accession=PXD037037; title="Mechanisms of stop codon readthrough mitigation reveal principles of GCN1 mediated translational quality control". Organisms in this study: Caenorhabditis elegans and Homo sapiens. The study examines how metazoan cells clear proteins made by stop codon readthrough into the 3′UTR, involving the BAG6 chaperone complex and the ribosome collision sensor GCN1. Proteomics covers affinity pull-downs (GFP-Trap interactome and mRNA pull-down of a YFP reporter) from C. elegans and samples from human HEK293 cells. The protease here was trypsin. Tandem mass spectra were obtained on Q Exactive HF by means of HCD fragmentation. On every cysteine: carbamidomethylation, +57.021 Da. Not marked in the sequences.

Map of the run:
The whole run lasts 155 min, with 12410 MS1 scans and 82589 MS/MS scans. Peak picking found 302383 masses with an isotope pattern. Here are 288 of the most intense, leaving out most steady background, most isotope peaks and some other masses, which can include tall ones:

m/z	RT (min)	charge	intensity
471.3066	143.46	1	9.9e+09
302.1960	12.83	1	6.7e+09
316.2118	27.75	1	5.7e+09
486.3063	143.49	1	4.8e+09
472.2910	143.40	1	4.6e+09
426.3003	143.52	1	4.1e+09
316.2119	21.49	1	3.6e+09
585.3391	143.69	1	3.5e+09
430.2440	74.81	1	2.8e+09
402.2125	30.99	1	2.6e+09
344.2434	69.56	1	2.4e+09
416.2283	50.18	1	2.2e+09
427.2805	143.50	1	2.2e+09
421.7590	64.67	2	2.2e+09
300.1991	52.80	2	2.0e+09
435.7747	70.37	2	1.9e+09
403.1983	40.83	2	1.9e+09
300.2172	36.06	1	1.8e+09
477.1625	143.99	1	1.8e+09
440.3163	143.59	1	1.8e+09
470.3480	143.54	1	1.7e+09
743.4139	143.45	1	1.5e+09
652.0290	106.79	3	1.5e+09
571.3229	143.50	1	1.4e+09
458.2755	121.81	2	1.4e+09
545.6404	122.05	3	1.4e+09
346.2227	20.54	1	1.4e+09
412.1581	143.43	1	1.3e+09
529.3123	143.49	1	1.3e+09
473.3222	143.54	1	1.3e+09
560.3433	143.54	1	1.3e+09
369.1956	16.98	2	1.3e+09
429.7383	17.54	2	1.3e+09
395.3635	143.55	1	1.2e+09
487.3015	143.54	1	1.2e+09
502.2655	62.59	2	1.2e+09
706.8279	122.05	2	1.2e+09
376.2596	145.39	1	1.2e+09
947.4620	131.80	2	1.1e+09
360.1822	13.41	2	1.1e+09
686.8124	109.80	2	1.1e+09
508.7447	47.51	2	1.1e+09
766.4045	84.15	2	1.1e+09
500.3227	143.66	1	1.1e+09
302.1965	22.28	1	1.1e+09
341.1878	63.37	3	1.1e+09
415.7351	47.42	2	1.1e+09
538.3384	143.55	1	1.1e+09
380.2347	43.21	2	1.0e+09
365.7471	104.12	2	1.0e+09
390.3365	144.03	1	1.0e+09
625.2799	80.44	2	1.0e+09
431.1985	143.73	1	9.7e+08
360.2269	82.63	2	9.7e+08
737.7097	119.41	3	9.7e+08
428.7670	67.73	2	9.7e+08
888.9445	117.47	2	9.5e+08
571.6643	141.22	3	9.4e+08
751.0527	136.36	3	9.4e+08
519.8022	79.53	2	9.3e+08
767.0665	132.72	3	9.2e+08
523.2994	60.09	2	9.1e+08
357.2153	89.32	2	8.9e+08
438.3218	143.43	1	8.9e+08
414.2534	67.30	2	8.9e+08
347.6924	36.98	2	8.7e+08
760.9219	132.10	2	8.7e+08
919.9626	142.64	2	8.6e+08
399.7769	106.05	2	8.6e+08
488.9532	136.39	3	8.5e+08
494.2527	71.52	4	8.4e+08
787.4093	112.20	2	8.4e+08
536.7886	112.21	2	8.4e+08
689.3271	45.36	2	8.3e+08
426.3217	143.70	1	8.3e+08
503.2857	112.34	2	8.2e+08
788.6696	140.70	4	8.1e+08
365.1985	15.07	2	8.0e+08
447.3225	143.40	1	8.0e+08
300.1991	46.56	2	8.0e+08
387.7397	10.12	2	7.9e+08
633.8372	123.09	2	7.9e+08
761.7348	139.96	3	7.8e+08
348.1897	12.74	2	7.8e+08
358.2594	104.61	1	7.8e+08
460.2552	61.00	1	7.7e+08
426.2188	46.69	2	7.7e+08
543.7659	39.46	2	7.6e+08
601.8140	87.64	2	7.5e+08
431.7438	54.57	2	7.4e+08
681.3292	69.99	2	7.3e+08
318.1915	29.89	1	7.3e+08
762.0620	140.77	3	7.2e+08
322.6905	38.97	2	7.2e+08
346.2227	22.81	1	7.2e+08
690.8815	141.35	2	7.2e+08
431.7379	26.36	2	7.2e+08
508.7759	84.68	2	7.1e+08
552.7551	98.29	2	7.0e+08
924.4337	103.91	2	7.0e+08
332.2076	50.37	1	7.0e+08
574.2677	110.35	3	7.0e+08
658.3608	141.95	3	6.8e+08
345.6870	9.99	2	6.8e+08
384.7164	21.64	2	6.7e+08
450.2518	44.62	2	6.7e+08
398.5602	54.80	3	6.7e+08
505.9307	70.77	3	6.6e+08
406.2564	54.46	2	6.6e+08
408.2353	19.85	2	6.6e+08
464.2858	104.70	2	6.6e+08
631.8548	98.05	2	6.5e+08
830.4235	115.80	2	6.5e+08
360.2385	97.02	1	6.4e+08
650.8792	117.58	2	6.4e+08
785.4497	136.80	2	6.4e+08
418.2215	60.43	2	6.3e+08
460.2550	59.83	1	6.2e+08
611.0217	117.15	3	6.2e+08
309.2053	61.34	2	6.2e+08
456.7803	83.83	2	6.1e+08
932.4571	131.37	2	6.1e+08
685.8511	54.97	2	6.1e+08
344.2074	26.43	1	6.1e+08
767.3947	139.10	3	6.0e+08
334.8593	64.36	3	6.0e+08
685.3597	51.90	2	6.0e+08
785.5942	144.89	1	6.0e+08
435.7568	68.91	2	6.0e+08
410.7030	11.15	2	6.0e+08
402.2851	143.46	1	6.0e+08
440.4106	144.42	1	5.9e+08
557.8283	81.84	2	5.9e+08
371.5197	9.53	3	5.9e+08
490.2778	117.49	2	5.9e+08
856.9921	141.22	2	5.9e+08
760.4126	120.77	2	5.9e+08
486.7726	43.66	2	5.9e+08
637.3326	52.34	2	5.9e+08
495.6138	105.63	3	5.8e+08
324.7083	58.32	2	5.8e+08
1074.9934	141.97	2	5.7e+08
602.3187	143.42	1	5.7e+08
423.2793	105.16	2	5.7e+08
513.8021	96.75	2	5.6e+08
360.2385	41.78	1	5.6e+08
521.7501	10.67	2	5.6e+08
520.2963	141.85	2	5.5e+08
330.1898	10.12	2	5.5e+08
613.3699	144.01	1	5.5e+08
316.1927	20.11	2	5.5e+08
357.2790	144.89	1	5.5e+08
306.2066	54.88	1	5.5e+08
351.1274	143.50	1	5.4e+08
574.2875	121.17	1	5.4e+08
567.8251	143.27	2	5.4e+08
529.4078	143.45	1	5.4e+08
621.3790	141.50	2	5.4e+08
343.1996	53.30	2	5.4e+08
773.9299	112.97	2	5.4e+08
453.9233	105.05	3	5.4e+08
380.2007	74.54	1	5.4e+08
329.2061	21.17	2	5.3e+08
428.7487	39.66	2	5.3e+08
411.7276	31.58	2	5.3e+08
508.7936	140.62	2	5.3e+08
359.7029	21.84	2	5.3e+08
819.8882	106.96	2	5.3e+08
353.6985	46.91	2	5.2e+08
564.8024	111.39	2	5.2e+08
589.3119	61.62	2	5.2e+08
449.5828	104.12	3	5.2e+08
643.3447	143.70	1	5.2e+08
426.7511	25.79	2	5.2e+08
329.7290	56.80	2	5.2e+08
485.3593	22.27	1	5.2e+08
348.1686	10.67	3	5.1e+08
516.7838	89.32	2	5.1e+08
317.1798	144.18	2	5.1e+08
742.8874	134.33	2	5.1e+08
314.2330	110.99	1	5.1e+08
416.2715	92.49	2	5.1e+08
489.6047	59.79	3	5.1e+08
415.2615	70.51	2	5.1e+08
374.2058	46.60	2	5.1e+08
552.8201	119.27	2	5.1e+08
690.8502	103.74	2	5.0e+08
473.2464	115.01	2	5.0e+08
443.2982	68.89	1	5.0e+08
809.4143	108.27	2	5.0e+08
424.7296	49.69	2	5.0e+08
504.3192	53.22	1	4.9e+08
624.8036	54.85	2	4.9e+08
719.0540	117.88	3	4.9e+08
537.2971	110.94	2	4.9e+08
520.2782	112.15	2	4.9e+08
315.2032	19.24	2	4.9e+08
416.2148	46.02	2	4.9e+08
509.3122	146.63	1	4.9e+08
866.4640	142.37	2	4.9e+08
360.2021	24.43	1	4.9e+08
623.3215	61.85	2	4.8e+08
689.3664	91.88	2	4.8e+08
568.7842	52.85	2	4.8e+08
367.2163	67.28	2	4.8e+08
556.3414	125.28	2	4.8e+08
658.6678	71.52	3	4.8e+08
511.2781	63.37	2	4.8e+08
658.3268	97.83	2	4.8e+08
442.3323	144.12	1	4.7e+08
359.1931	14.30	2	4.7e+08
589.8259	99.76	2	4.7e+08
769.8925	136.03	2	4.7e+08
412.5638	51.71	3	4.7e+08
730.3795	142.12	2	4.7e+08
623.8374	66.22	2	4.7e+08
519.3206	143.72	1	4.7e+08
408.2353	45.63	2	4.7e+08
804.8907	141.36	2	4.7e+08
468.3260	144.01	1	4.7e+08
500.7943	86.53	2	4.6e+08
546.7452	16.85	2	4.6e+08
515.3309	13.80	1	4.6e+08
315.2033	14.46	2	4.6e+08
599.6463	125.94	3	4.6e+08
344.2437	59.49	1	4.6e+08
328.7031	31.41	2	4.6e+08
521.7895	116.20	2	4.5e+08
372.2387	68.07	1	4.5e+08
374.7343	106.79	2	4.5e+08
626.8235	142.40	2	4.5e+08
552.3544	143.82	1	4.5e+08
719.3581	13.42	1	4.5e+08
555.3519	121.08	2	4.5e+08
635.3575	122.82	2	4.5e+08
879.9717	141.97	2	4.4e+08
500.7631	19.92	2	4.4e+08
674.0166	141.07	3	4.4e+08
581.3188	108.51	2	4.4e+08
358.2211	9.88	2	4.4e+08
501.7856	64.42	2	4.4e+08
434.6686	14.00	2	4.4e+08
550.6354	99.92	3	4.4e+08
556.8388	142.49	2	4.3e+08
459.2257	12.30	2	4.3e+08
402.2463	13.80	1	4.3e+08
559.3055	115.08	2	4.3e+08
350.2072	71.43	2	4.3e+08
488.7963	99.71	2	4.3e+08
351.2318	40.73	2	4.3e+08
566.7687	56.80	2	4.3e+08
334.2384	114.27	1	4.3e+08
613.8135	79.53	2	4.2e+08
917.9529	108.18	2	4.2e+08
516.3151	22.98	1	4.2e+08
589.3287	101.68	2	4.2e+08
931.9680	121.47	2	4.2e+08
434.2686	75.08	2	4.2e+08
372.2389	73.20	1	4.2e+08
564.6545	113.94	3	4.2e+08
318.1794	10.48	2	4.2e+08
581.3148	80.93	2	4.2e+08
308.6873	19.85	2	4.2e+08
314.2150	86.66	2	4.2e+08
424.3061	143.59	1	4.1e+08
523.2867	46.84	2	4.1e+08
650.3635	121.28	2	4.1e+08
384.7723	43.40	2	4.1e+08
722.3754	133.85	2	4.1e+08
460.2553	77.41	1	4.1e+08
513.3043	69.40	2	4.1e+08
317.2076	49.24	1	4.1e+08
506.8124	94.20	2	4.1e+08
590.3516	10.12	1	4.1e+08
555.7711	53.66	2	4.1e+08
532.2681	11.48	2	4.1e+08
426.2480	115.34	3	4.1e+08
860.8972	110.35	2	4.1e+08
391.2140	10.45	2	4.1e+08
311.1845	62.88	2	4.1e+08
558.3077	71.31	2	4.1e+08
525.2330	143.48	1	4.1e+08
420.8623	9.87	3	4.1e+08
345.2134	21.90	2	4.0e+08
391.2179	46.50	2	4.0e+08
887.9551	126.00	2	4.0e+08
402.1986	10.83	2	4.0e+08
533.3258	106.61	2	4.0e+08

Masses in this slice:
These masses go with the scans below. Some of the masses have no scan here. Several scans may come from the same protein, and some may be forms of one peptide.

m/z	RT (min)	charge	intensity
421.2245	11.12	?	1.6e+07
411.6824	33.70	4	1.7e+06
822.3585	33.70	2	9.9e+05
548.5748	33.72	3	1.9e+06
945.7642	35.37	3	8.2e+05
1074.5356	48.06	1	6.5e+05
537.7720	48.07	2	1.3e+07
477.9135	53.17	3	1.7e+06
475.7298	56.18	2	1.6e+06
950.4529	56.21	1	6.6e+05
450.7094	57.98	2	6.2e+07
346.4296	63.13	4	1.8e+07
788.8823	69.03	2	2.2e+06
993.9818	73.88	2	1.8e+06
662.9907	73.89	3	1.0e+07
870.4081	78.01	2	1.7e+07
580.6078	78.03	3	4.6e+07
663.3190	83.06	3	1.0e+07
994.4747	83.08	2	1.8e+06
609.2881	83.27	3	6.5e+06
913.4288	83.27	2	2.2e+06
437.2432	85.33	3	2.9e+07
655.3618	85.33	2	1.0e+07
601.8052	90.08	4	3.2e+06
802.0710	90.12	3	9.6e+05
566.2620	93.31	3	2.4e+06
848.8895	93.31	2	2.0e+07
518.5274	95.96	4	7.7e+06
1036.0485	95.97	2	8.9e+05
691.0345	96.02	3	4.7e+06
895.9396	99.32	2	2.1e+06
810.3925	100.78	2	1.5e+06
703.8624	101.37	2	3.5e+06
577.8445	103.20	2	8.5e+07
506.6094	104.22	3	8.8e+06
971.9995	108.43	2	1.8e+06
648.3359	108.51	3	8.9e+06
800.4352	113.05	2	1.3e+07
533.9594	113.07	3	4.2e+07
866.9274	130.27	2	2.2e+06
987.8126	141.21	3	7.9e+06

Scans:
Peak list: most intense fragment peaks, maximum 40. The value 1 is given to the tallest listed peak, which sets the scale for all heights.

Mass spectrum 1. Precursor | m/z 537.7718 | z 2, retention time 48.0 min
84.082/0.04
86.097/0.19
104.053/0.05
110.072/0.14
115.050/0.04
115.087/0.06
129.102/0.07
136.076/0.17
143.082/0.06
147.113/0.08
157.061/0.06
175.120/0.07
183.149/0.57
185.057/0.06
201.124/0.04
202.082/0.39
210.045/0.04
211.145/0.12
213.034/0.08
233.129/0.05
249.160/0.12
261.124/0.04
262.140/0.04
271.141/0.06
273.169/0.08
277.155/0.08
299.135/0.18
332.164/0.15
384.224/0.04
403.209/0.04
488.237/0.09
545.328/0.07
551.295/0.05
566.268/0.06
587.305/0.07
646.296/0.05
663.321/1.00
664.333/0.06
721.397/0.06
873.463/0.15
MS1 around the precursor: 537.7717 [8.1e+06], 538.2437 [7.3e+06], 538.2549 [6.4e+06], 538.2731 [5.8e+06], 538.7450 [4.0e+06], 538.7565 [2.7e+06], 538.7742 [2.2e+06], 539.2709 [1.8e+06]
Proposed peptides: {"SNPIPYNGGR": "near certain"}
Protein: Protein disulfide-isomerase (pdi-3, G5ED07)
Fragment assignments: {"imm. L/I": 86.097, "int GG": 115.050, "imm. Y": 136.076, "y1": 175.120, "int PI-CO": 183.149, "b2-NH3": 185.057, "b2": 202.082, "int PI": 211.145, "int PY-CO": 233.129, "int PY": 261.124, "a3": 271.141, "b3": 299.135, "y6^2+": 332.164, "y4": 403.209, "y5": 566.268, "y6-NH3": 646.296, "y6": 663.321, "y8": 873.463}

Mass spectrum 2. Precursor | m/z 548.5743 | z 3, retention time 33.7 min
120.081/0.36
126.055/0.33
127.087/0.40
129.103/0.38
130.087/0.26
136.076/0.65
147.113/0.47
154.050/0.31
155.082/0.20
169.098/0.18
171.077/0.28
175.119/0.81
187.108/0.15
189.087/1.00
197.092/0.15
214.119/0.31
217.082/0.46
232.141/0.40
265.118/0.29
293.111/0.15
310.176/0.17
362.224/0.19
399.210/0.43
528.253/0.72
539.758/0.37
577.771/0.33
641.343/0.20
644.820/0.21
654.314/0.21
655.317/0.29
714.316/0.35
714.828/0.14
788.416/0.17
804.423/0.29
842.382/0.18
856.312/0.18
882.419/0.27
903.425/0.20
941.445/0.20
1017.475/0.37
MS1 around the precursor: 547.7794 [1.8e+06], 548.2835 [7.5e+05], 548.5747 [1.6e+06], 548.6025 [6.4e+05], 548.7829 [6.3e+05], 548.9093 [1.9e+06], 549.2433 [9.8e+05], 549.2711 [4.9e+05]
Proposed peptides: {"SEDSAHNDFIESHR": "near certain"}
Protein: FERM domain-containing protein (frm-4, H2KYZ7)
Fragment assignments: {"imm. F": 120.081, "y1": 175.119, "a2": 189.087, "b2": 217.082, "y3": 399.210, "y4": 528.253, "y9^2+": 577.771, "y5": 641.343, "y12^2+": 714.316, "b8": 856.312, "y7": 903.425, "y8": 1017.475}

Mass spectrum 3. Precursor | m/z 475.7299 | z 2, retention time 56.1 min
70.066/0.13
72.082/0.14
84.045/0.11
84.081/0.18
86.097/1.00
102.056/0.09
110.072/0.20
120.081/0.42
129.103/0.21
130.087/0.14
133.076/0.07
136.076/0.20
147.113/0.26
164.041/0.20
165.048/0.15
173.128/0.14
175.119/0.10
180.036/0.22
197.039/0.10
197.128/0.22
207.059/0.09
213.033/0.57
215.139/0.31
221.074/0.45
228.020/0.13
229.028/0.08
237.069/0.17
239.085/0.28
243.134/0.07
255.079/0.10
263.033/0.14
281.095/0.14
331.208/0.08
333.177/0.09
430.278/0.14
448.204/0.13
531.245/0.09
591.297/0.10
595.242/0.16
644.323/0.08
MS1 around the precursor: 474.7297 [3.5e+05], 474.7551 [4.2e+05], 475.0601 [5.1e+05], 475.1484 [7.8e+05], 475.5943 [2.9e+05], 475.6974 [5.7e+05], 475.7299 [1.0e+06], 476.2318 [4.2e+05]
Proposed peptides: {"ELIM(ox)DADK": "near certain"}
Protein: Protein disulfide-isomerase (pdi-3, G5ED07)
Fragment assignments: {"imm. E-H2O": 84.045, "imm. K-NH3": 84.081, "imm. L/I": 86.097, "a1": 102.056, "y1-H2O": 129.103, "y1-NH3": 130.087, "y1": 147.113, "a2": 215.139, "b2": 243.134, "y3": 333.177, "y4": 448.204, "y5-CH4SO": 531.245, "y5": 595.242, "y6-CH4SO": 644.323}

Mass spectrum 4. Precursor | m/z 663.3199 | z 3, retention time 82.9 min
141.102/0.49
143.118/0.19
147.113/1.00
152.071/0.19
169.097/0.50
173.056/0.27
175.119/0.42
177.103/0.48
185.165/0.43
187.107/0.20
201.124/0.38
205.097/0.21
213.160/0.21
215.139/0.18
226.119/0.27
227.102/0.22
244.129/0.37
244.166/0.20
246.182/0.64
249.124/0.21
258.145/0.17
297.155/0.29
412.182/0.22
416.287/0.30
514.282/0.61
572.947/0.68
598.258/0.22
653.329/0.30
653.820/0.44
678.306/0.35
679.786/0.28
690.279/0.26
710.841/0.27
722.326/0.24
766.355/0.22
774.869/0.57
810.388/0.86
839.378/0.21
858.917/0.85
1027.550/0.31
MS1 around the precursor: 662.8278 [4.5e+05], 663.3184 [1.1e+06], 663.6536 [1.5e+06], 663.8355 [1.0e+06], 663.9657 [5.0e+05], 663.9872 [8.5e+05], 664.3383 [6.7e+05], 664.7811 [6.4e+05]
Proposed peptides: {"N(deam)GVPAQDYDGPRDADGIVK": "very likely"}
Protein: Protein disulfide-isomerase (pdi-3, G5ED07)
Fragment assignments: {"int PA-CO": 141.102, "y1": 147.113, "int PA": 169.097, "b2": 173.056, "int IV-CO": 185.165, "int IV": 213.160, "a3": 244.129, "y2": 246.182, "int PAQ": 297.155, "int PAQD": 412.182, "y4": 416.287, "y10^2+": 514.282, "y16^3+": 572.947, "y12^2+": 653.329, "int PAQDYD": 690.279, "y13^2+": 710.841, "y14-NH3^2+": 766.355, "y14^2+": 774.869, "y15^2+": 810.388, "y16^2+": 858.917, "y10": 1027.550}

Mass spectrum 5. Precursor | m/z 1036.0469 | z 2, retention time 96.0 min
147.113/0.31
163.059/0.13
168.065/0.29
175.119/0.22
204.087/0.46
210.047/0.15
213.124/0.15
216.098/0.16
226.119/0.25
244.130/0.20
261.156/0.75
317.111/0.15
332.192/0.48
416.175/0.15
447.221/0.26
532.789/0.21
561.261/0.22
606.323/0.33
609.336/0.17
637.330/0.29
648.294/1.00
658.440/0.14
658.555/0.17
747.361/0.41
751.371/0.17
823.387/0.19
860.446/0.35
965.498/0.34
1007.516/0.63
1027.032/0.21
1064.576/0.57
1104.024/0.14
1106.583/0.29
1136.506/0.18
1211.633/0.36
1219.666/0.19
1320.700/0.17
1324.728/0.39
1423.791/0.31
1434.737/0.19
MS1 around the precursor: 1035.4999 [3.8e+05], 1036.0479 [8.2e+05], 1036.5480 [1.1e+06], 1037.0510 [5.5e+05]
Proposed peptides: {"KIEEHNTLVFIVSNDANK": "near certain"}
Protein: Large ribosomal subunit protein uL23A (rpl-23A.1, P48162)
Fragment assignments: {"y1": 147.113, "int NT": 216.098, "y2-NH3": 244.130, "y2": 261.156, "int SND": 317.111, "y3": 332.192, "int VSND": 416.175, "y4": 447.221, "b9^2+": 532.789, "y5": 561.261, "b10^2+": 606.323, "a5": 609.336, "b5": 637.330, "y6": 648.294, "y7": 747.361, "b6": 751.371, "y8": 860.446, "b8": 965.498, "y9": 1007.516, "p-H2O^2+": 1027.032, "b9": 1064.576, "y10": 1106.583, "b10": 1211.633, "y11": 1219.666, "y12": 1320.700, "b11": 1324.728, "b12": 1423.791}

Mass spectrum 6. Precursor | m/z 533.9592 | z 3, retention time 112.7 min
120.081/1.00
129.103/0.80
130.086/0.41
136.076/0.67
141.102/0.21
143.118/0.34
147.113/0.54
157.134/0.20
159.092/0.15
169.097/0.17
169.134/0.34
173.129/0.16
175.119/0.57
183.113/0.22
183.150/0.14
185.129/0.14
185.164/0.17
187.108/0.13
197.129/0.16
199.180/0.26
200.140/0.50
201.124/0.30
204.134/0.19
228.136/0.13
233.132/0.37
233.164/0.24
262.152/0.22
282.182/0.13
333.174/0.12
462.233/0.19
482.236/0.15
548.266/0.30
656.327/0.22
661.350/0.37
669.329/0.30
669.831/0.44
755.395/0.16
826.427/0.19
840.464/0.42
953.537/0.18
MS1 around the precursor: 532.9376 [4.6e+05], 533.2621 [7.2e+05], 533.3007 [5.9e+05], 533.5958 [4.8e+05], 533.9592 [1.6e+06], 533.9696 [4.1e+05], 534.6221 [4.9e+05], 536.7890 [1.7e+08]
Proposed peptides: {"DSDKPIVAILTNEGK": "near certain"}
Protein: Protein disulfide-isomerase (pdi-3, G5ED07)
Fragment assignments: {"y1-H2O": 129.103, "y1-NH3": 130.086, "y1": 147.113, "y2-NH3": 187.108, "y2": 204.134, "y3": 333.174, "y5": 548.266, "b6": 656.327, "y6": 661.350, "b7": 755.395, "b8": 826.427}

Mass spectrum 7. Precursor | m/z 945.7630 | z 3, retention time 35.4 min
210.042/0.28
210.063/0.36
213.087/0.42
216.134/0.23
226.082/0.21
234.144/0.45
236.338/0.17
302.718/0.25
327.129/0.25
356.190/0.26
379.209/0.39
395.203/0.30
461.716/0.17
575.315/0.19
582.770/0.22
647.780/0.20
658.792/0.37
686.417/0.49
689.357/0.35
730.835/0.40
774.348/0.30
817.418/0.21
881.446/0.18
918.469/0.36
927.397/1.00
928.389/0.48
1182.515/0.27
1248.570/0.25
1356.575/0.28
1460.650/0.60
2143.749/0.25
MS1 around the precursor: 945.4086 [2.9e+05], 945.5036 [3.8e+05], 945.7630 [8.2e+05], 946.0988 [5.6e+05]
Proposed peptides: {"VTTVHDNTASSSSSPDNSETQNNNLSK as its M+1 isotope": "very likely"}
Protein: FERM domain-containing protein (frm-4, H2KYZ7)
Fragment assignments: {"y2-H2O": 216.134, "y2": 234.144, "int PDN": 327.129, "b9-NH3^2+": 461.716, "y5": 575.315, "y6": 689.357, "y13^2+": 730.835, "y14^2+": 774.348, "y7": 817.418, "y8": 918.469, "y11": 1248.570, "y13": 1460.650}

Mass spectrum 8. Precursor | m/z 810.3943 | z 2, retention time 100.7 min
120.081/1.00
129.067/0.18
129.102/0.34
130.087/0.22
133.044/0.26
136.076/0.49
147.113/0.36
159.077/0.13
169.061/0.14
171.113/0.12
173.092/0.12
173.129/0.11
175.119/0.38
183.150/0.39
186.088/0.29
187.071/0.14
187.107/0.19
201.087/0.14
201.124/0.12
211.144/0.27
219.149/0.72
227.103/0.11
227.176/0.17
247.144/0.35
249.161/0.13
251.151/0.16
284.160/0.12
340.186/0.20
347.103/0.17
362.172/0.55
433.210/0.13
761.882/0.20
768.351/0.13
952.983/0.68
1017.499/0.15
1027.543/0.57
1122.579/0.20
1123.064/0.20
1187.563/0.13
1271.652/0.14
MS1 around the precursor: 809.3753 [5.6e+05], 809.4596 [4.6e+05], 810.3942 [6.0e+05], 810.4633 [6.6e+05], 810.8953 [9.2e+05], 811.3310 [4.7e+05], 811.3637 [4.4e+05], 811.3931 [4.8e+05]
Proposed peptides: {"FVDACPEEANNLIK": "very likely"}
Protein: Integrator complex subunit 1 R4 domain-containing protein (CELE_F32H2.10, Q95QH1)
Fragment assignments: {"imm. F": 120.081, "y1-H2O": 129.102, "y1-NH3": 130.087, "imm. C(cam)": 133.044, "y1": 147.113, "a2": 219.149, "b2": 247.144, "int DAC": 347.103, "b3": 362.172, "b4": 433.210, "y9": 1027.543, "y10": 1187.563}

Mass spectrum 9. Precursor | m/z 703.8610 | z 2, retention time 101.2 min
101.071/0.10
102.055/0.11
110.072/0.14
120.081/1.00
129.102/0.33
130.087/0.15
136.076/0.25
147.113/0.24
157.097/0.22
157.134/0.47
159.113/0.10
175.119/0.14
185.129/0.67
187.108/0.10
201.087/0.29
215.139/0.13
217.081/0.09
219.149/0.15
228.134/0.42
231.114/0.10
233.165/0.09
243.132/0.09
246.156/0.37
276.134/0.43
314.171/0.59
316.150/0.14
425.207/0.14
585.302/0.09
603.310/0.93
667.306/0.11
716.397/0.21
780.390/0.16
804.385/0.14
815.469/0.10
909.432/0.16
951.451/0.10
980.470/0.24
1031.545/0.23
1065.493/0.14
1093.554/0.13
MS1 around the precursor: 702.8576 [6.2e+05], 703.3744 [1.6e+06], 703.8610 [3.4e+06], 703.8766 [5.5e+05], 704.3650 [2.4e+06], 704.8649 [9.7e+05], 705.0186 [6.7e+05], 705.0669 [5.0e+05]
Proposed peptides: {"IAELAELNQYDK": "near certain"}
Protein: DNA primase large subunit (pri-2, O02334)
Fragment assignments: {"imm. Q": 101.071, "imm. E": 102.055, "y1-H2O": 129.102, "y1-NH3": 130.087, "imm. Y": 136.076, "y1": 147.113, "a2": 157.134, "b2": 185.129, "b3": 314.171, "y3": 425.207, "y5": 667.306, "y6": 780.390, "y7": 909.432, "y8": 980.470, "y9": 1093.554}

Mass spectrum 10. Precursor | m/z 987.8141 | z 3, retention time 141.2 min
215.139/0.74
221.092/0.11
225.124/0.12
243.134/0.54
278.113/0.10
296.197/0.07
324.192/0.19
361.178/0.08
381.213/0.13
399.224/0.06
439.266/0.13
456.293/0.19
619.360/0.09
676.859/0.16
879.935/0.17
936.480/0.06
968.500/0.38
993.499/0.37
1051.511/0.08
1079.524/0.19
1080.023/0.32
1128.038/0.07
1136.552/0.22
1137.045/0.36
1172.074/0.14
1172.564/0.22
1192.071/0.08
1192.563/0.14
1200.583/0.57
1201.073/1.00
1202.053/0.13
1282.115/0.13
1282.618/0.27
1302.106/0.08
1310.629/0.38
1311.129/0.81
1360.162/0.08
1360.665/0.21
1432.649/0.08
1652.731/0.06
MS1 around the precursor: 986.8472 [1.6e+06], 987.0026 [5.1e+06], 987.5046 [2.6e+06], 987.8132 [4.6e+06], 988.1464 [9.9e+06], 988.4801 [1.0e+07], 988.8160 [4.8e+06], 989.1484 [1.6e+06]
Proposed peptides: {"ELVGYGANGDNIYQDRLDYWYPAIR": "near certain"}
Protein: Cytochrome c oxidase subunit 4 (cox-4, Q9U329)
Fragment assignments: {"a2": 215.139, "int GY": 221.092, "b2-H2O": 225.124, "b2": 243.134, "int GYG": 278.113, "b3-H2O": 324.192, "b4-H2O": 381.213, "b4": 399.224, "y4-NH3": 439.266, "y4": 456.293, "y5": 619.360, "y10^2+": 676.859, "y13^2+": 879.935, "y14^2+": 936.480, "y7": 968.500, "y15^2+": 993.499, "y17^2+": 1079.524, "y17^2+ 13C": 1080.023, "y18-NH3^2+": 1128.038, "y18^2+": 1136.552, "y18^2+ 13C": 1137.045, "y19^2+": 1172.074, "y20-NH3^2+": 1192.071, "y20-NH3^2+ 13C": 1192.563, "y20^2+": 1200.583, "y21^2+": 1282.115, "y21^2+ 13C": 1282.618, "b22^2+": 1302.106, "y22^2+": 1310.629, "y22^2+ 13C": 1311.129, "y23^2+": 1360.162, "y23^2+ 13C": 1360.665}

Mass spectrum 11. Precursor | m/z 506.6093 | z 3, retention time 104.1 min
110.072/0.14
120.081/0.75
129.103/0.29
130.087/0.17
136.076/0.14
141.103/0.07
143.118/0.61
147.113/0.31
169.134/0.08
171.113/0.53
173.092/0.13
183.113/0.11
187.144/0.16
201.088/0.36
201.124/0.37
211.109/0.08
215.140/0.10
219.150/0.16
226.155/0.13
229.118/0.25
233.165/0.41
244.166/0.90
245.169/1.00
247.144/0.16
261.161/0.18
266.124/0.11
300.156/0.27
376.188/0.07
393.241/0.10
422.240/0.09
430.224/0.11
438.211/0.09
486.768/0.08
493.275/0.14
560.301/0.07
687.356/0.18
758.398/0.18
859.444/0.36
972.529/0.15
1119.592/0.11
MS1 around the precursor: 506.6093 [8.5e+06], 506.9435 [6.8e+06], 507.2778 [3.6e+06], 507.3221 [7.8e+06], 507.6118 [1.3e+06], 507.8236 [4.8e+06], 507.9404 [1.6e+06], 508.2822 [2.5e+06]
Proposed peptides: {"VAEVFLTAGHAFQK": "near certain"}
Protein: Chromatin complexes subunit BAP18 (CELE_Y43F8C.6, H8ESF1)
Fragment assignments: {"imm. H": 110.072, "imm. F": 120.081, "y1-H2O": 129.103, "y1-NH3": 130.087, "a2": 143.118, "y1": 147.113, "b2": 171.113, "int TA": 173.092, "int LT-CO": 187.144, "int AE": 201.088, "int EV-CO": 201.124, "int EV-H2O": 211.109, "int LT": 215.140, "int EV": 229.118, "int FL-CO": 233.165, "y4^2+": 247.144, "int FL": 261.161, "int AGH": 266.124, "b3": 300.156, "int EVF": 376.188, "y3": 422.240, "y8^2+": 430.224, "y9^2+": 486.768, "y4": 493.275, "y10^2+": 560.301, "y6": 687.356, "y7": 758.398, "y8": 859.444, "y9": 972.529, "y10": 1119.592}

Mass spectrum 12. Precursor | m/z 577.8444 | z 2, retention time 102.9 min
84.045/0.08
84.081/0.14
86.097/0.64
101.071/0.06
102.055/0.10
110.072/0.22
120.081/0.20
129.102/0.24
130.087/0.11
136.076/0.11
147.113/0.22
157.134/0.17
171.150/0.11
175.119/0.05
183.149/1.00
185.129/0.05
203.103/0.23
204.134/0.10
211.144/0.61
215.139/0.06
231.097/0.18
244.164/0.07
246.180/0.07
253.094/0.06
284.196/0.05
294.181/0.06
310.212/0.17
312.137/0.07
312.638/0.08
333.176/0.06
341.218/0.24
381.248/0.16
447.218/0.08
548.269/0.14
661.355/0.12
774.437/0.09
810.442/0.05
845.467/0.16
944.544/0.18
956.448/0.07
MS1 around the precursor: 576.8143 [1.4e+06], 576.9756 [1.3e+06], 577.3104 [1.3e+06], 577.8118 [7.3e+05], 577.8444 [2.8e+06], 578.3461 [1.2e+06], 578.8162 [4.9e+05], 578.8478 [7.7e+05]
Relative to scan 6, this peptide measures about 445.18 Da lighter. Shared peaks include that scan's y1, y2, y3, y5 and y6. Shifted by that mass: that scan's b6 to 211.144 (b2 here), b7 to 310.212 (b3 here), b8 to 381.248 (b4 here).
Proposed peptides: {"PIVAILTNEGK": "near certain"}
Protein: Protein disulfide-isomerase (pdi-3, G5ED07)
Fragment assignments: {"imm. E-H2O": 84.045, "imm. K-NH3": 84.081, "imm. L/I": 86.097, "imm. E": 102.055, "y1-H2O": 129.102, "y1-NH3": 130.087, "y1": 147.113, "int AI-CO": 157.134, "a2": 183.149, "int AI": 185.129, "y2": 204.134, "b2": 211.144, "int LT": 215.139, "int IVA": 284.196, "b3": 310.212, "y3": 333.176, "b4": 381.248, "y4": 447.218, "y5": 548.269, "y6": 661.355, "y7": 774.437, "y8": 845.467, "y9": 944.544}

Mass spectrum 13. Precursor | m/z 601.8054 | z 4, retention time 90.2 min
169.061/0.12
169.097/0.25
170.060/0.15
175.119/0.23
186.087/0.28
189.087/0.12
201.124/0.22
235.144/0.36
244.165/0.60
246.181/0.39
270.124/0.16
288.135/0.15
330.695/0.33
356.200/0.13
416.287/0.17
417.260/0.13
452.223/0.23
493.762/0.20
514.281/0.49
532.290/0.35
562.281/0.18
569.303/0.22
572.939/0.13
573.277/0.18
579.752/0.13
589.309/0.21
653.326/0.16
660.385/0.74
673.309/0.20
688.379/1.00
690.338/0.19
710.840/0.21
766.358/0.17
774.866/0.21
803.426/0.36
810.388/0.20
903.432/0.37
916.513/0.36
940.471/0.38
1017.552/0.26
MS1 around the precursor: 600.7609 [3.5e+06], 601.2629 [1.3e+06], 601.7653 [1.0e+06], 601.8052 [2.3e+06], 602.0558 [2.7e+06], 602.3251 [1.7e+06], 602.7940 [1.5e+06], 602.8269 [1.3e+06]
Against scan 4, the neutral mass is about 416.25 Da heavier. Shared peaks include scan 4's y2, y4, y10^2+, y12^2+, y13^2+, y14^2+, y15^2+ and y16^3+. Moved by the same mass: that scan's b2 to 589.309 (b5 here).
Proposed peptides: {"IFRN(deam)GVPAQDYDGPRDADGIVK": "very likely"}
Protein: Protein disulfide-isomerase (pdi-3, G5ED07)
Fragment assignments: {"y2": 246.181, "y4": 416.287, "b3": 417.260, "y10^2+": 514.281, "b4": 532.290, "y16^3+": 572.939, "y16^3+ 13C": 573.277, "b5": 589.309, "y12^2+": 653.326, "a6": 660.385, "b6": 688.379, "y13^2+": 710.840, "b14^2+": 766.358, "y14^2+": 774.866, "y15^2+": 810.388}

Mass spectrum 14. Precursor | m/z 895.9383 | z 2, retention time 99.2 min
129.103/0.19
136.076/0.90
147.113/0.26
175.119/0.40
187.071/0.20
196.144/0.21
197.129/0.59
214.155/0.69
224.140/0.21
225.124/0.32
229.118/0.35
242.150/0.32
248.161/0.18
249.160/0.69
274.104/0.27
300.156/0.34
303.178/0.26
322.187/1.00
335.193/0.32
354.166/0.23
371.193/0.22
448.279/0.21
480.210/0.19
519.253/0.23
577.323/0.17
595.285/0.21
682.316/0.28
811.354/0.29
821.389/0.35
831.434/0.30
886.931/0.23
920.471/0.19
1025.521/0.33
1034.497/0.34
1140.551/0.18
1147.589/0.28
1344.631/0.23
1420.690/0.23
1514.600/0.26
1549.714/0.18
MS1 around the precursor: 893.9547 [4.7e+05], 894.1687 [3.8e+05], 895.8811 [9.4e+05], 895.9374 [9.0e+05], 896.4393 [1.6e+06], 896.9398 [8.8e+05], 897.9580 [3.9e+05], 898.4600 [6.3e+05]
Proposed peptides: {"QLESGELNVDEELSTK": "near certain"}
Protein: SRRM2 protein homolog rsr-2 (rsr-2, Q9U213)
Fragment assignments: {"y1-H2O": 129.103, "y1": 147.113, "a2": 214.155, "b2-H2O": 224.140, "b2-NH3": 225.124, "b2": 242.150, "y2": 248.161, "int ESG": 274.104, "int GEL": 300.156, "y3": 335.193, "b3-NH3": 354.166, "b3": 371.193, "y4": 448.279, "y5": 577.323, "y7": 821.389, "p-H2O^2+": 886.931, "y8": 920.471, "y9": 1034.497, "y10": 1147.589, "y13": 1420.690, "y14": 1549.714}

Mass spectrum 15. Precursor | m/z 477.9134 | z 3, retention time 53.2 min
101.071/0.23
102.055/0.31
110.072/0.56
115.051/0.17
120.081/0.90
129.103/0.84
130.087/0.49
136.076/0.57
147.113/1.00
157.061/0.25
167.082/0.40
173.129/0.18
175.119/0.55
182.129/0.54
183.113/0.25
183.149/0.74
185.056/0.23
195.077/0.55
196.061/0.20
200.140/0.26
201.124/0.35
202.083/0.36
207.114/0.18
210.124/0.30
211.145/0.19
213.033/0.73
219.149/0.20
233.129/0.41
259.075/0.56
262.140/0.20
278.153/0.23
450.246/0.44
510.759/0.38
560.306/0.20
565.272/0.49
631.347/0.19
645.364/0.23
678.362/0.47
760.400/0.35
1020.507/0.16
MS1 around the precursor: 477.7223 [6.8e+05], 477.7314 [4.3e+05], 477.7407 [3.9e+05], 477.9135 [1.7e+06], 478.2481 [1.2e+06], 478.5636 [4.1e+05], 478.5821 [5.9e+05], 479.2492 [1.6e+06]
Against scan 1, this peptide measures about 357.19 Da heavier. The peaks in common include scan 1's b2. Moved by the same mass, divided by the ion's charge: that scan's y4 to 760.400 (y7 here), y6 to 1020.507 (y9 here), y6^2+ to 510.759 (y9^2+ here).
Proposed peptides: {"SNPIPYN(deam)GGREVK": "very likely"}
Protein: Protein disulfide-isomerase (pdi-3, G5ED07)
Fragment assignments: {"imm. E": 102.055, "y1-H2O": 129.103, "y1-NH3": 130.087, "imm. Y": 136.076, "y1": 147.113, "b2-NH3": 185.056, "b2": 202.083, "y9^2+": 510.759, "y6": 645.364, "y7": 760.400, "y9": 1020.507}

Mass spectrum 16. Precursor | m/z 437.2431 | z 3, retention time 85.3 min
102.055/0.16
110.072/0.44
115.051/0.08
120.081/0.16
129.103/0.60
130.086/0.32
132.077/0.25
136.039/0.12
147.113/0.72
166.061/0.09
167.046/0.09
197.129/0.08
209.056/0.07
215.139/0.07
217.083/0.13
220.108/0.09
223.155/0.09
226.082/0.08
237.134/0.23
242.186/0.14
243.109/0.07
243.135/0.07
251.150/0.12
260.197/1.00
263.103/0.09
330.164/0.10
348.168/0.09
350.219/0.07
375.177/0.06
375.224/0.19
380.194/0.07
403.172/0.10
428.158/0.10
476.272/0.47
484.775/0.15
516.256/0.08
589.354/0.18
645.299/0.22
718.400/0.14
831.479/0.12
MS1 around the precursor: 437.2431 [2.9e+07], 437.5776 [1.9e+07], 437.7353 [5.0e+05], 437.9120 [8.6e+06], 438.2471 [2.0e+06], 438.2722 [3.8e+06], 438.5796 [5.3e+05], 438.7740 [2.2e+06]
Proposed peptides: {"NQVHIEITDLK": "near certain"}
Protein: MARVEL domain-containing protein (CELE_F17H10.2, Q19531)
Fragment assignments: {"imm. E": 102.055, "imm. H": 110.072, "y1-H2O": 129.103, "y1-NH3": 130.086, "y1": 147.113, "int IT-H2O": 197.129, "int IT": 215.139, "int TD": 217.083, "int HI-CO": 223.155, "b2-NH3": 226.082, "int VH": 237.134, "y2-H2O": 242.186, "b2": 243.109, "int IE": 243.135, "int HI": 251.150, "y2": 260.197, "int ITD": 330.164, "int VHI": 350.219, "y3": 375.224, "int HIE": 380.194, "y4": 476.272, "y8^2+": 484.775, "y5": 589.354, "y6": 718.400, "y7": 831.479}

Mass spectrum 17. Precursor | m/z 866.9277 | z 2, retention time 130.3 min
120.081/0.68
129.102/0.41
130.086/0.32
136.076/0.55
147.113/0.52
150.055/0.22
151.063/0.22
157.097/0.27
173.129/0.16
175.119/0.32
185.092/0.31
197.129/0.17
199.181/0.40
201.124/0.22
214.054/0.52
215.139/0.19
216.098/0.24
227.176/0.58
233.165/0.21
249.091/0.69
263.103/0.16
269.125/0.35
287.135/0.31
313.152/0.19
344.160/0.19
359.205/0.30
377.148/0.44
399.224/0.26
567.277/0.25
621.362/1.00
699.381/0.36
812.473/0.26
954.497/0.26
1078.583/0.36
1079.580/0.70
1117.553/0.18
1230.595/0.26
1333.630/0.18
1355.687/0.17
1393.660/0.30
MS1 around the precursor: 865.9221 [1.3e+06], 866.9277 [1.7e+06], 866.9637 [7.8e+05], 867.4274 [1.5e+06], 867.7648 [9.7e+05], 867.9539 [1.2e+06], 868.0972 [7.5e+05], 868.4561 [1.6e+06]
Proposed peptides: {"ASQLDTYAFDPYTIK": "very likely"}
Protein: FERM domain-containing protein (frm-4, H2KYZ7)
Fragment assignments: {"imm. F": 120.081, "y1-H2O": 129.102, "y1-NH3": 130.086, "imm. Y": 136.076, "y1": 147.113, "b3-H2O": 269.125, "b3": 287.135, "y5": 621.362, "y8": 954.497, "y9": 1117.553, "y11": 1333.630}

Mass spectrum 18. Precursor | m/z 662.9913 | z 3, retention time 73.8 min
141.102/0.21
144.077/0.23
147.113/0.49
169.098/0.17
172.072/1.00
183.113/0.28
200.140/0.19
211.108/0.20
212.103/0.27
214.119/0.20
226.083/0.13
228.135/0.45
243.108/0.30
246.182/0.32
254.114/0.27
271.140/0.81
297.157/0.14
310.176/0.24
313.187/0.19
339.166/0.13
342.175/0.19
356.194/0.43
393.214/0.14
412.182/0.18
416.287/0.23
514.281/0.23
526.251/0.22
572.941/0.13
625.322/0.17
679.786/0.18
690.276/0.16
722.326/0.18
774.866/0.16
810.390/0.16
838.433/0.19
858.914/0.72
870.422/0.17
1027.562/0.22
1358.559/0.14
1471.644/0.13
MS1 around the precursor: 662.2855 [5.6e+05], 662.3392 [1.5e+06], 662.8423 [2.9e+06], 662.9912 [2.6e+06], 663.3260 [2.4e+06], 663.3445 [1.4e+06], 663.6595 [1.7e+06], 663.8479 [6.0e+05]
Against scan 4, the neutral mass is about 0.99 Da lighter. Shared peaks include scan 4's y2, y4, y10, y10^2+, y14^2+, y15^2+, y16^2+ and y16^3+. Moved by the same mass: scan 4's b2 to 172.072.
Proposed peptides: {"NGVPAQDYDGPRDADGIVK": "very likely"}
Protein: Protein disulfide-isomerase (pdi-3, G5ED07)
Fragment assignments: {"int PA-CO": 141.102, "a2": 144.077, "y1": 147.113, "int PA": 169.098, "b2": 172.072, "y2": 246.182, "b3-NH3": 254.114, "b3": 271.140, "int PAQ": 297.157, "int PAQD": 412.182, "y4": 416.287, "y10^2+": 514.281, "y16^3+": 572.941, "int PAQDYD": 690.276, "y14^2+": 774.866, "y15^2+": 810.390, "y16^2+": 858.914, "y10": 1027.562}

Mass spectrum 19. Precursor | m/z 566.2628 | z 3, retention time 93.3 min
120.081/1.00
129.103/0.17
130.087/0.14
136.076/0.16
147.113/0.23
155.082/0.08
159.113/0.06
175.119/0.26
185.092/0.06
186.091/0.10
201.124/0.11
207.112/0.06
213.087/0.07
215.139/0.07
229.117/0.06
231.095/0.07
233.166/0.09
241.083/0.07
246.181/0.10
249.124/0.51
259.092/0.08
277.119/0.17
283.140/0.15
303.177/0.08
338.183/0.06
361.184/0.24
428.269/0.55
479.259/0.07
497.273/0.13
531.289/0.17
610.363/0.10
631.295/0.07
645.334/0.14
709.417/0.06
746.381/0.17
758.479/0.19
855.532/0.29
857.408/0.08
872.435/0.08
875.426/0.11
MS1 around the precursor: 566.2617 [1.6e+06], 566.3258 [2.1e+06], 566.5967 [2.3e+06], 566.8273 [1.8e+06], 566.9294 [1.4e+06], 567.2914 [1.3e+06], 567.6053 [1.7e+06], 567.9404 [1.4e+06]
Proposed peptides: {"EEFSSEIETNGLGER": "near certain"}
Protein: Protein disulfide-isomerase (pdi-3, G5ED07)
Fragment assignments: {"imm. F": 120.081, "y1": 175.119, "a2": 231.095, "b2-H2O": 241.083, "b2": 259.092, "y3": 361.184, "y5": 531.289, "y6": 645.334, "y7": 746.381, "y8-H2O": 857.408, "y8": 875.426}

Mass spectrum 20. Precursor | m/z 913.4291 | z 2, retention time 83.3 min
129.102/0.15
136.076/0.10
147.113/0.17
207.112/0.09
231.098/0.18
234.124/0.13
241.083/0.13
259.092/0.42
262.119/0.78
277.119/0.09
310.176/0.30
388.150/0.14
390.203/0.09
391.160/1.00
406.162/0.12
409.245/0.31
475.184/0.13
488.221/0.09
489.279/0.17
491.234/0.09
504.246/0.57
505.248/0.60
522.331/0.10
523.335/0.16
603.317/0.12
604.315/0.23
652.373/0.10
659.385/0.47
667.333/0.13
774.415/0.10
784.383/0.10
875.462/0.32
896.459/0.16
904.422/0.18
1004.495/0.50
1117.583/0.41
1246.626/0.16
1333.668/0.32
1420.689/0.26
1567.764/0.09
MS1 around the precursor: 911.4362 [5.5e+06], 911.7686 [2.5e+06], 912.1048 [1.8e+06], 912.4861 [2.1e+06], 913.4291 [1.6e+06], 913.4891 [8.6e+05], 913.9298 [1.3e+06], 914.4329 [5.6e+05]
Compared with scan 19, the neutral mass is about 129.08 Da heavier. Recurring here: scan 19's b2. Shifted by that mass: scan 19's y6 to 774.415 (y7 here), y7 to 875.462 (y8 here), y8 to 1004.495 (y9 here).
Proposed peptides: {"EEFSSEIETN(deam)GLGERK": "near certain"}
Protein: Protein disulfide-isomerase (pdi-3, G5ED07)
Fragment assignments: {"y1-H2O": 129.102, "y1": 147.113, "a2": 231.098, "b2-H2O": 241.083, "b2": 259.092, "int EF": 277.119, "b3-H2O": 388.150, "b3": 406.162, "b4-H2O": 475.184, "y4": 489.279, "y6": 659.385, "y12^2+": 667.333, "y7": 774.415, "y14^2+": 784.383, "y8": 875.462, "p-H2O^2+": 904.422, "y9": 1004.495, "y10": 1117.583, "y11": 1246.626, "y12": 1333.668, "y13": 1420.689, "y14": 1567.764}

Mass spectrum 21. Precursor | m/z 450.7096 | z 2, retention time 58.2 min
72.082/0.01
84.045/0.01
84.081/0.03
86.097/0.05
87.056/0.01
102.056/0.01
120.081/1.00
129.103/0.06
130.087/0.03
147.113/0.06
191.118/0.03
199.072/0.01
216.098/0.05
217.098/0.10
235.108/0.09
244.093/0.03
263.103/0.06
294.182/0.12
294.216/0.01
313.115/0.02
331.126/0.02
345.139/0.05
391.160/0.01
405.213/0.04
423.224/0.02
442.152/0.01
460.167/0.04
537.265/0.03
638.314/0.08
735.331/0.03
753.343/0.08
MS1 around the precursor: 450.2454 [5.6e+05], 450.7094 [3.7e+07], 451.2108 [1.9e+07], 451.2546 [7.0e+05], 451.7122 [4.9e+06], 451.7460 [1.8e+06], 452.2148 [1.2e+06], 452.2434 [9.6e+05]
Proposed peptides: {"FDTNEFK": "near certain"}
Protein: Protein disulfide-isomerase (pdi-3, G5ED07)
Fragment assignments: {"imm. E-H2O": 84.045, "imm. K-NH3": 84.081, "imm. N": 87.056, "imm. E": 102.056, "imm. F": 120.081, "y1-H2O": 129.103, "y1-NH3": 130.087, "y1": 147.113, "int TN": 216.098, "a2": 235.108, "int NE": 244.093, "b2": 263.103, "y2": 294.182, "int DTN-H2O": 313.115, "int DTN": 331.126, "int TNE": 345.139, "int NEF": 391.160, "y3-H2O": 405.213, "y3": 423.224, "int DTNE": 460.167, "y4": 537.265, "y5": 638.314, "y6-H2O": 735.331, "y6": 753.343}

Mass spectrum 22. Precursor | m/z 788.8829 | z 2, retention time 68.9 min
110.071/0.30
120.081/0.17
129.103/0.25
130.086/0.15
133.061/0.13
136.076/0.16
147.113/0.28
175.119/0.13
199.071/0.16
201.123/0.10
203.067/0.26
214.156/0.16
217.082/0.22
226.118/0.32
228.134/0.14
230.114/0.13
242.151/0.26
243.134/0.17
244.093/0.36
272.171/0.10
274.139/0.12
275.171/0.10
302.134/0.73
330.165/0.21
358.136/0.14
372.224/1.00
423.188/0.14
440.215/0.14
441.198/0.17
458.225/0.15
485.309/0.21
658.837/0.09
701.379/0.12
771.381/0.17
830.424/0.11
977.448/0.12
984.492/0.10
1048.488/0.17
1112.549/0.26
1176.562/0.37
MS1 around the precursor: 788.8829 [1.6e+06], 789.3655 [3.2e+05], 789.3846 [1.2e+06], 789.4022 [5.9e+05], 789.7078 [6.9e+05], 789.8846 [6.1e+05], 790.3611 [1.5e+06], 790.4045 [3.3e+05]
Proposed peptides: {"SDVVGAAM(ox)ESELPQK": "near certain"}
Protein: SRRM2 protein homolog rsr-2 (rsr-2, Q9U213)
Fragment assignments: {"y1-H2O": 129.103, "y1-NH3": 130.086, "y1": 147.113, "int ES-H2O": 199.071, "b2": 203.067, "int ES": 217.082, "int PQ": 226.118, "int VGA": 228.134, "int EL": 243.134, "a3": 274.139, "y2": 275.171, "b3": 302.134, "int SEL": 330.165, "y3": 372.224, "b5-H2O": 440.215, "b5": 458.225, "y4": 485.309, "y6": 701.379, "y7": 830.424, "y8": 977.448, "y9": 1048.488, "y11": 1176.562}

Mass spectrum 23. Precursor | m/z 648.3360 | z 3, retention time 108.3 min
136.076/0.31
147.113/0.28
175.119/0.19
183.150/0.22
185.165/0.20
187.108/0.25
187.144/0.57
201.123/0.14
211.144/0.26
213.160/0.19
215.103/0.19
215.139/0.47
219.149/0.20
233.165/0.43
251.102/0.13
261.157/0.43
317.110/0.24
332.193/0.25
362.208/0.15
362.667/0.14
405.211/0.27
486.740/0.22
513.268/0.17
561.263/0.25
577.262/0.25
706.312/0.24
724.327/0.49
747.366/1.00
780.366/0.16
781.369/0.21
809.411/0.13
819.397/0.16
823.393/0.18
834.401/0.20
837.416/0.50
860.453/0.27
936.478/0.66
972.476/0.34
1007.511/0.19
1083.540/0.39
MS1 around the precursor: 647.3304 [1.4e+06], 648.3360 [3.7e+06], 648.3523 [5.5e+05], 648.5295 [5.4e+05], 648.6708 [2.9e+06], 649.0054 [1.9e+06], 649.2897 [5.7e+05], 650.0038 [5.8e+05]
Relative to scan 5, the neutral mass is about 128.09 Da lighter. Recurring here: scan 5's y1, y2, y3, y5, y7, y8 and y9. Moved by the same mass: scan 5's b8 to 837.416 (b7 here), b9 to 936.478 (b8 here), b10 to 1083.540 (b9 here).
Proposed peptides: {"IEEHNTLVFIVSNDANK": "near certain"}
Protein: Large ribosomal subunit protein uL23A (rpl-23A.1, P48162)
Fragment assignments: {"y1": 147.113, "int LV-CO": 185.165, "int VS": 187.108, "int LV": 213.160, "a2": 215.139, "y2": 261.157, "int SND": 317.110, "y3": 332.193, "b6^2+": 362.667, "y5": 561.263, "b6-H2O": 706.312, "b6": 724.327, "y7": 747.366, "a7": 809.411, "b7-H2O": 819.397, "b7": 837.416, "y8": 860.453, "b8": 936.478, "y9": 1007.511, "b9": 1083.540}

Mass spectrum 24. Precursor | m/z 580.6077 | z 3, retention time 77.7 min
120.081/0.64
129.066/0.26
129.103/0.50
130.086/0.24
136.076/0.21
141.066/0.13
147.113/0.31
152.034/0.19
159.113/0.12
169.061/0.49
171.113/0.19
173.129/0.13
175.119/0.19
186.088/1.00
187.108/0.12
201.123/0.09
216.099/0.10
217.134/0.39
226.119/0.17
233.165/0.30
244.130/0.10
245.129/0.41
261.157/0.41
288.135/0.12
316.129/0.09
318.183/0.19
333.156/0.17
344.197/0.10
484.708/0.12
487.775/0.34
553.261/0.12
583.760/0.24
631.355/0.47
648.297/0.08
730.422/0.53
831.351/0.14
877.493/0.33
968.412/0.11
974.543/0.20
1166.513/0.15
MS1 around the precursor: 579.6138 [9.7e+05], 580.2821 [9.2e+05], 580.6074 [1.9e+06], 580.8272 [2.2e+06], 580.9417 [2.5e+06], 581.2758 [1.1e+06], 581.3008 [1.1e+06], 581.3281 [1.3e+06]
Proposed peptides: {"GQFLGAPTHYDYENK": "near certain"}
Protein: Cytochrome c oxidase subunit 4 (cox-4, Q9U329)
Fragment assignments: {"imm. F": 120.081, "int GA": 129.066, "y1-H2O": 129.103, "y1-NH3": 130.086, "imm. Y": 136.076, "y1": 147.113, "b2-NH3": 169.061, "int LG": 171.113, "b2": 186.088, "int GAP": 226.119, "y2-NH3": 244.130, "y2": 261.157, "b3-NH3": 316.129, "int FLG": 318.183, "b3": 333.156, "y7^2+": 484.708, "y4": 553.261, "y9^2+": 583.760, "y6": 831.351, "y7": 968.412, "y9": 1166.513}
Likely also present: VSPFVSQQIR [z=2] - y1 175.119, b2 187.108, y5 631.355, y6 730.422, y7 877.493, y8 974.543

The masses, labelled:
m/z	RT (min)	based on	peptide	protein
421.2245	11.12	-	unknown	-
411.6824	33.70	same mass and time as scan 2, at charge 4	SEDSAHNDFIESHR	frm-4
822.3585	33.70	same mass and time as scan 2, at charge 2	SEDSAHNDFIESHR	frm-4
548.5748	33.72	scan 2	SEDSAHNDFIESHR	frm-4
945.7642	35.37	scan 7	VTTVHDNTASSSSSPDNSETQNNNLSK as its M+1 isotope	frm-4
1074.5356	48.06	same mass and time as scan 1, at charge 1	SNPIPYNGGR	pdi-3
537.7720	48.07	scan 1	SNPIPYNGGR	pdi-3
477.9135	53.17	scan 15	SNPIPYN(deam)GGREVK	pdi-3
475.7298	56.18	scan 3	ELIM(ox)DADK	pdi-3
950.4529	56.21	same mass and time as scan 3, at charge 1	ELIM(ox)DADK	pdi-3
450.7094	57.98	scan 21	FDTNEFK	pdi-3
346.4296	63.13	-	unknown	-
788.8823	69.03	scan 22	SDVVGAAM(ox)ESELPQK	rsr-2
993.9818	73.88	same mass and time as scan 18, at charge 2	NGVPAQDYDGPRDADGIVK	pdi-3
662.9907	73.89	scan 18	NGVPAQDYDGPRDADGIVK	pdi-3
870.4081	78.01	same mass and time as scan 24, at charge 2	GQFLGAPTHYDYENK	cox-4
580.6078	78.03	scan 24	GQFLGAPTHYDYENK	cox-4
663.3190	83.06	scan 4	N(deam)GVPAQDYDGPRDADGIVK	pdi-3
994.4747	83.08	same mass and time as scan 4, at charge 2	N(deam)GVPAQDYDGPRDADGIVK	pdi-3
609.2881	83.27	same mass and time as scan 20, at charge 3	EEFSSEIETN(deam)GLGERK	pdi-3
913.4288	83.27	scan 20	EEFSSEIETN(deam)GLGERK	pdi-3
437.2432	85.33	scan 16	NQVHIEITDLK	MARVEL domain-containing protein (Q19531)
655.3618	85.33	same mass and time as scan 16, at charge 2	NQVHIEITDLK	MARVEL domain-containing protein (Q19531)
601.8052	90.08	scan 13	IFRN(deam)GVPAQDYDGPRDADGIVK	pdi-3
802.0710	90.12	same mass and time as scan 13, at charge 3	IFRN(deam)GVPAQDYDGPRDADGIVK	pdi-3
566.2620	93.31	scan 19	EEFSSEIETNGLGER	pdi-3
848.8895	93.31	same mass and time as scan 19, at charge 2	EEFSSEIETNGLGER	pdi-3
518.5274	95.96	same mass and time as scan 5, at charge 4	KIEEHNTLVFIVSNDANK	rpl-23A.1
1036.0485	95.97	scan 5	KIEEHNTLVFIVSNDANK	rpl-23A.1
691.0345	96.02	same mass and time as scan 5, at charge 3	KIEEHNTLVFIVSNDANK	rpl-23A.1
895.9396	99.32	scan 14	QLESGELNVDEELSTK	rsr-2
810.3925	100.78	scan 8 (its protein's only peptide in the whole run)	FVDACPEEANNLIK	Integrator complex subunit 1 R4 domain-containing protein (Q95QH1) (rests on one peptide)
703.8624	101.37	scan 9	IAELAELNQYDK	pri-2
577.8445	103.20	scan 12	PIVAILTNEGK	pdi-3
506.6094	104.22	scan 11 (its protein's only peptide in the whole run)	VAEVFLTAGHAFQK	Chromatin complexes subunit BAP18 (H8ESF1) (rests on one peptide)
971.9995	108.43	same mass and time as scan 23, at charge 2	IEEHNTLVFIVSNDANK	rpl-23A.1
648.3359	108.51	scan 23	IEEHNTLVFIVSNDANK	rpl-23A.1
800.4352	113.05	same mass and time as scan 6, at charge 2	DSDKPIVAILTNEGK	pdi-3
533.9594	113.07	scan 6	DSDKPIVAILTNEGK	pdi-3
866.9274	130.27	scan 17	ASQLDTYAFDPYTIK	frm-4
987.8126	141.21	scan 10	ELVGYGANGDNIYQDRLDYWYPAIR	cox-4

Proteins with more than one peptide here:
- Scans 1, 3, 4, 6, 12, 13, 15, 18, 19, 20 and 21: 10 peptides of Protein disulfide-isomerase (pdi-3, G5ED07). These scans cover residues 100-121, 208-214, 294-324, 374-381 and 447-459 of its 488 residues.
- Scans 2, 7 and 17: 3 peptides of FERM domain-containing protein (frm-4, H2KYZ7). These scans cover residues 220-234, 457-483 and 630-643 of its 672 residues.
- Scans 5 and 23: 2 peptides of Large ribosomal subunit protein uL23A (rpl-23A.1, P48162). These scans cover residues 80-97 of its 147 residues.
- Scans 10 and 24: 2 peptides of Cytochrome c oxidase subunit 4 (cox-4, Q9U329). These scans cover residues 34-58 and 158-172 of its 175 residues.
- Scans 14 and 22: 2 peptides of SRRM2 protein homolog rsr-2 (rsr-2, Q9U213). These scans cover residues 100-115 and 153-167 of its 425 residues.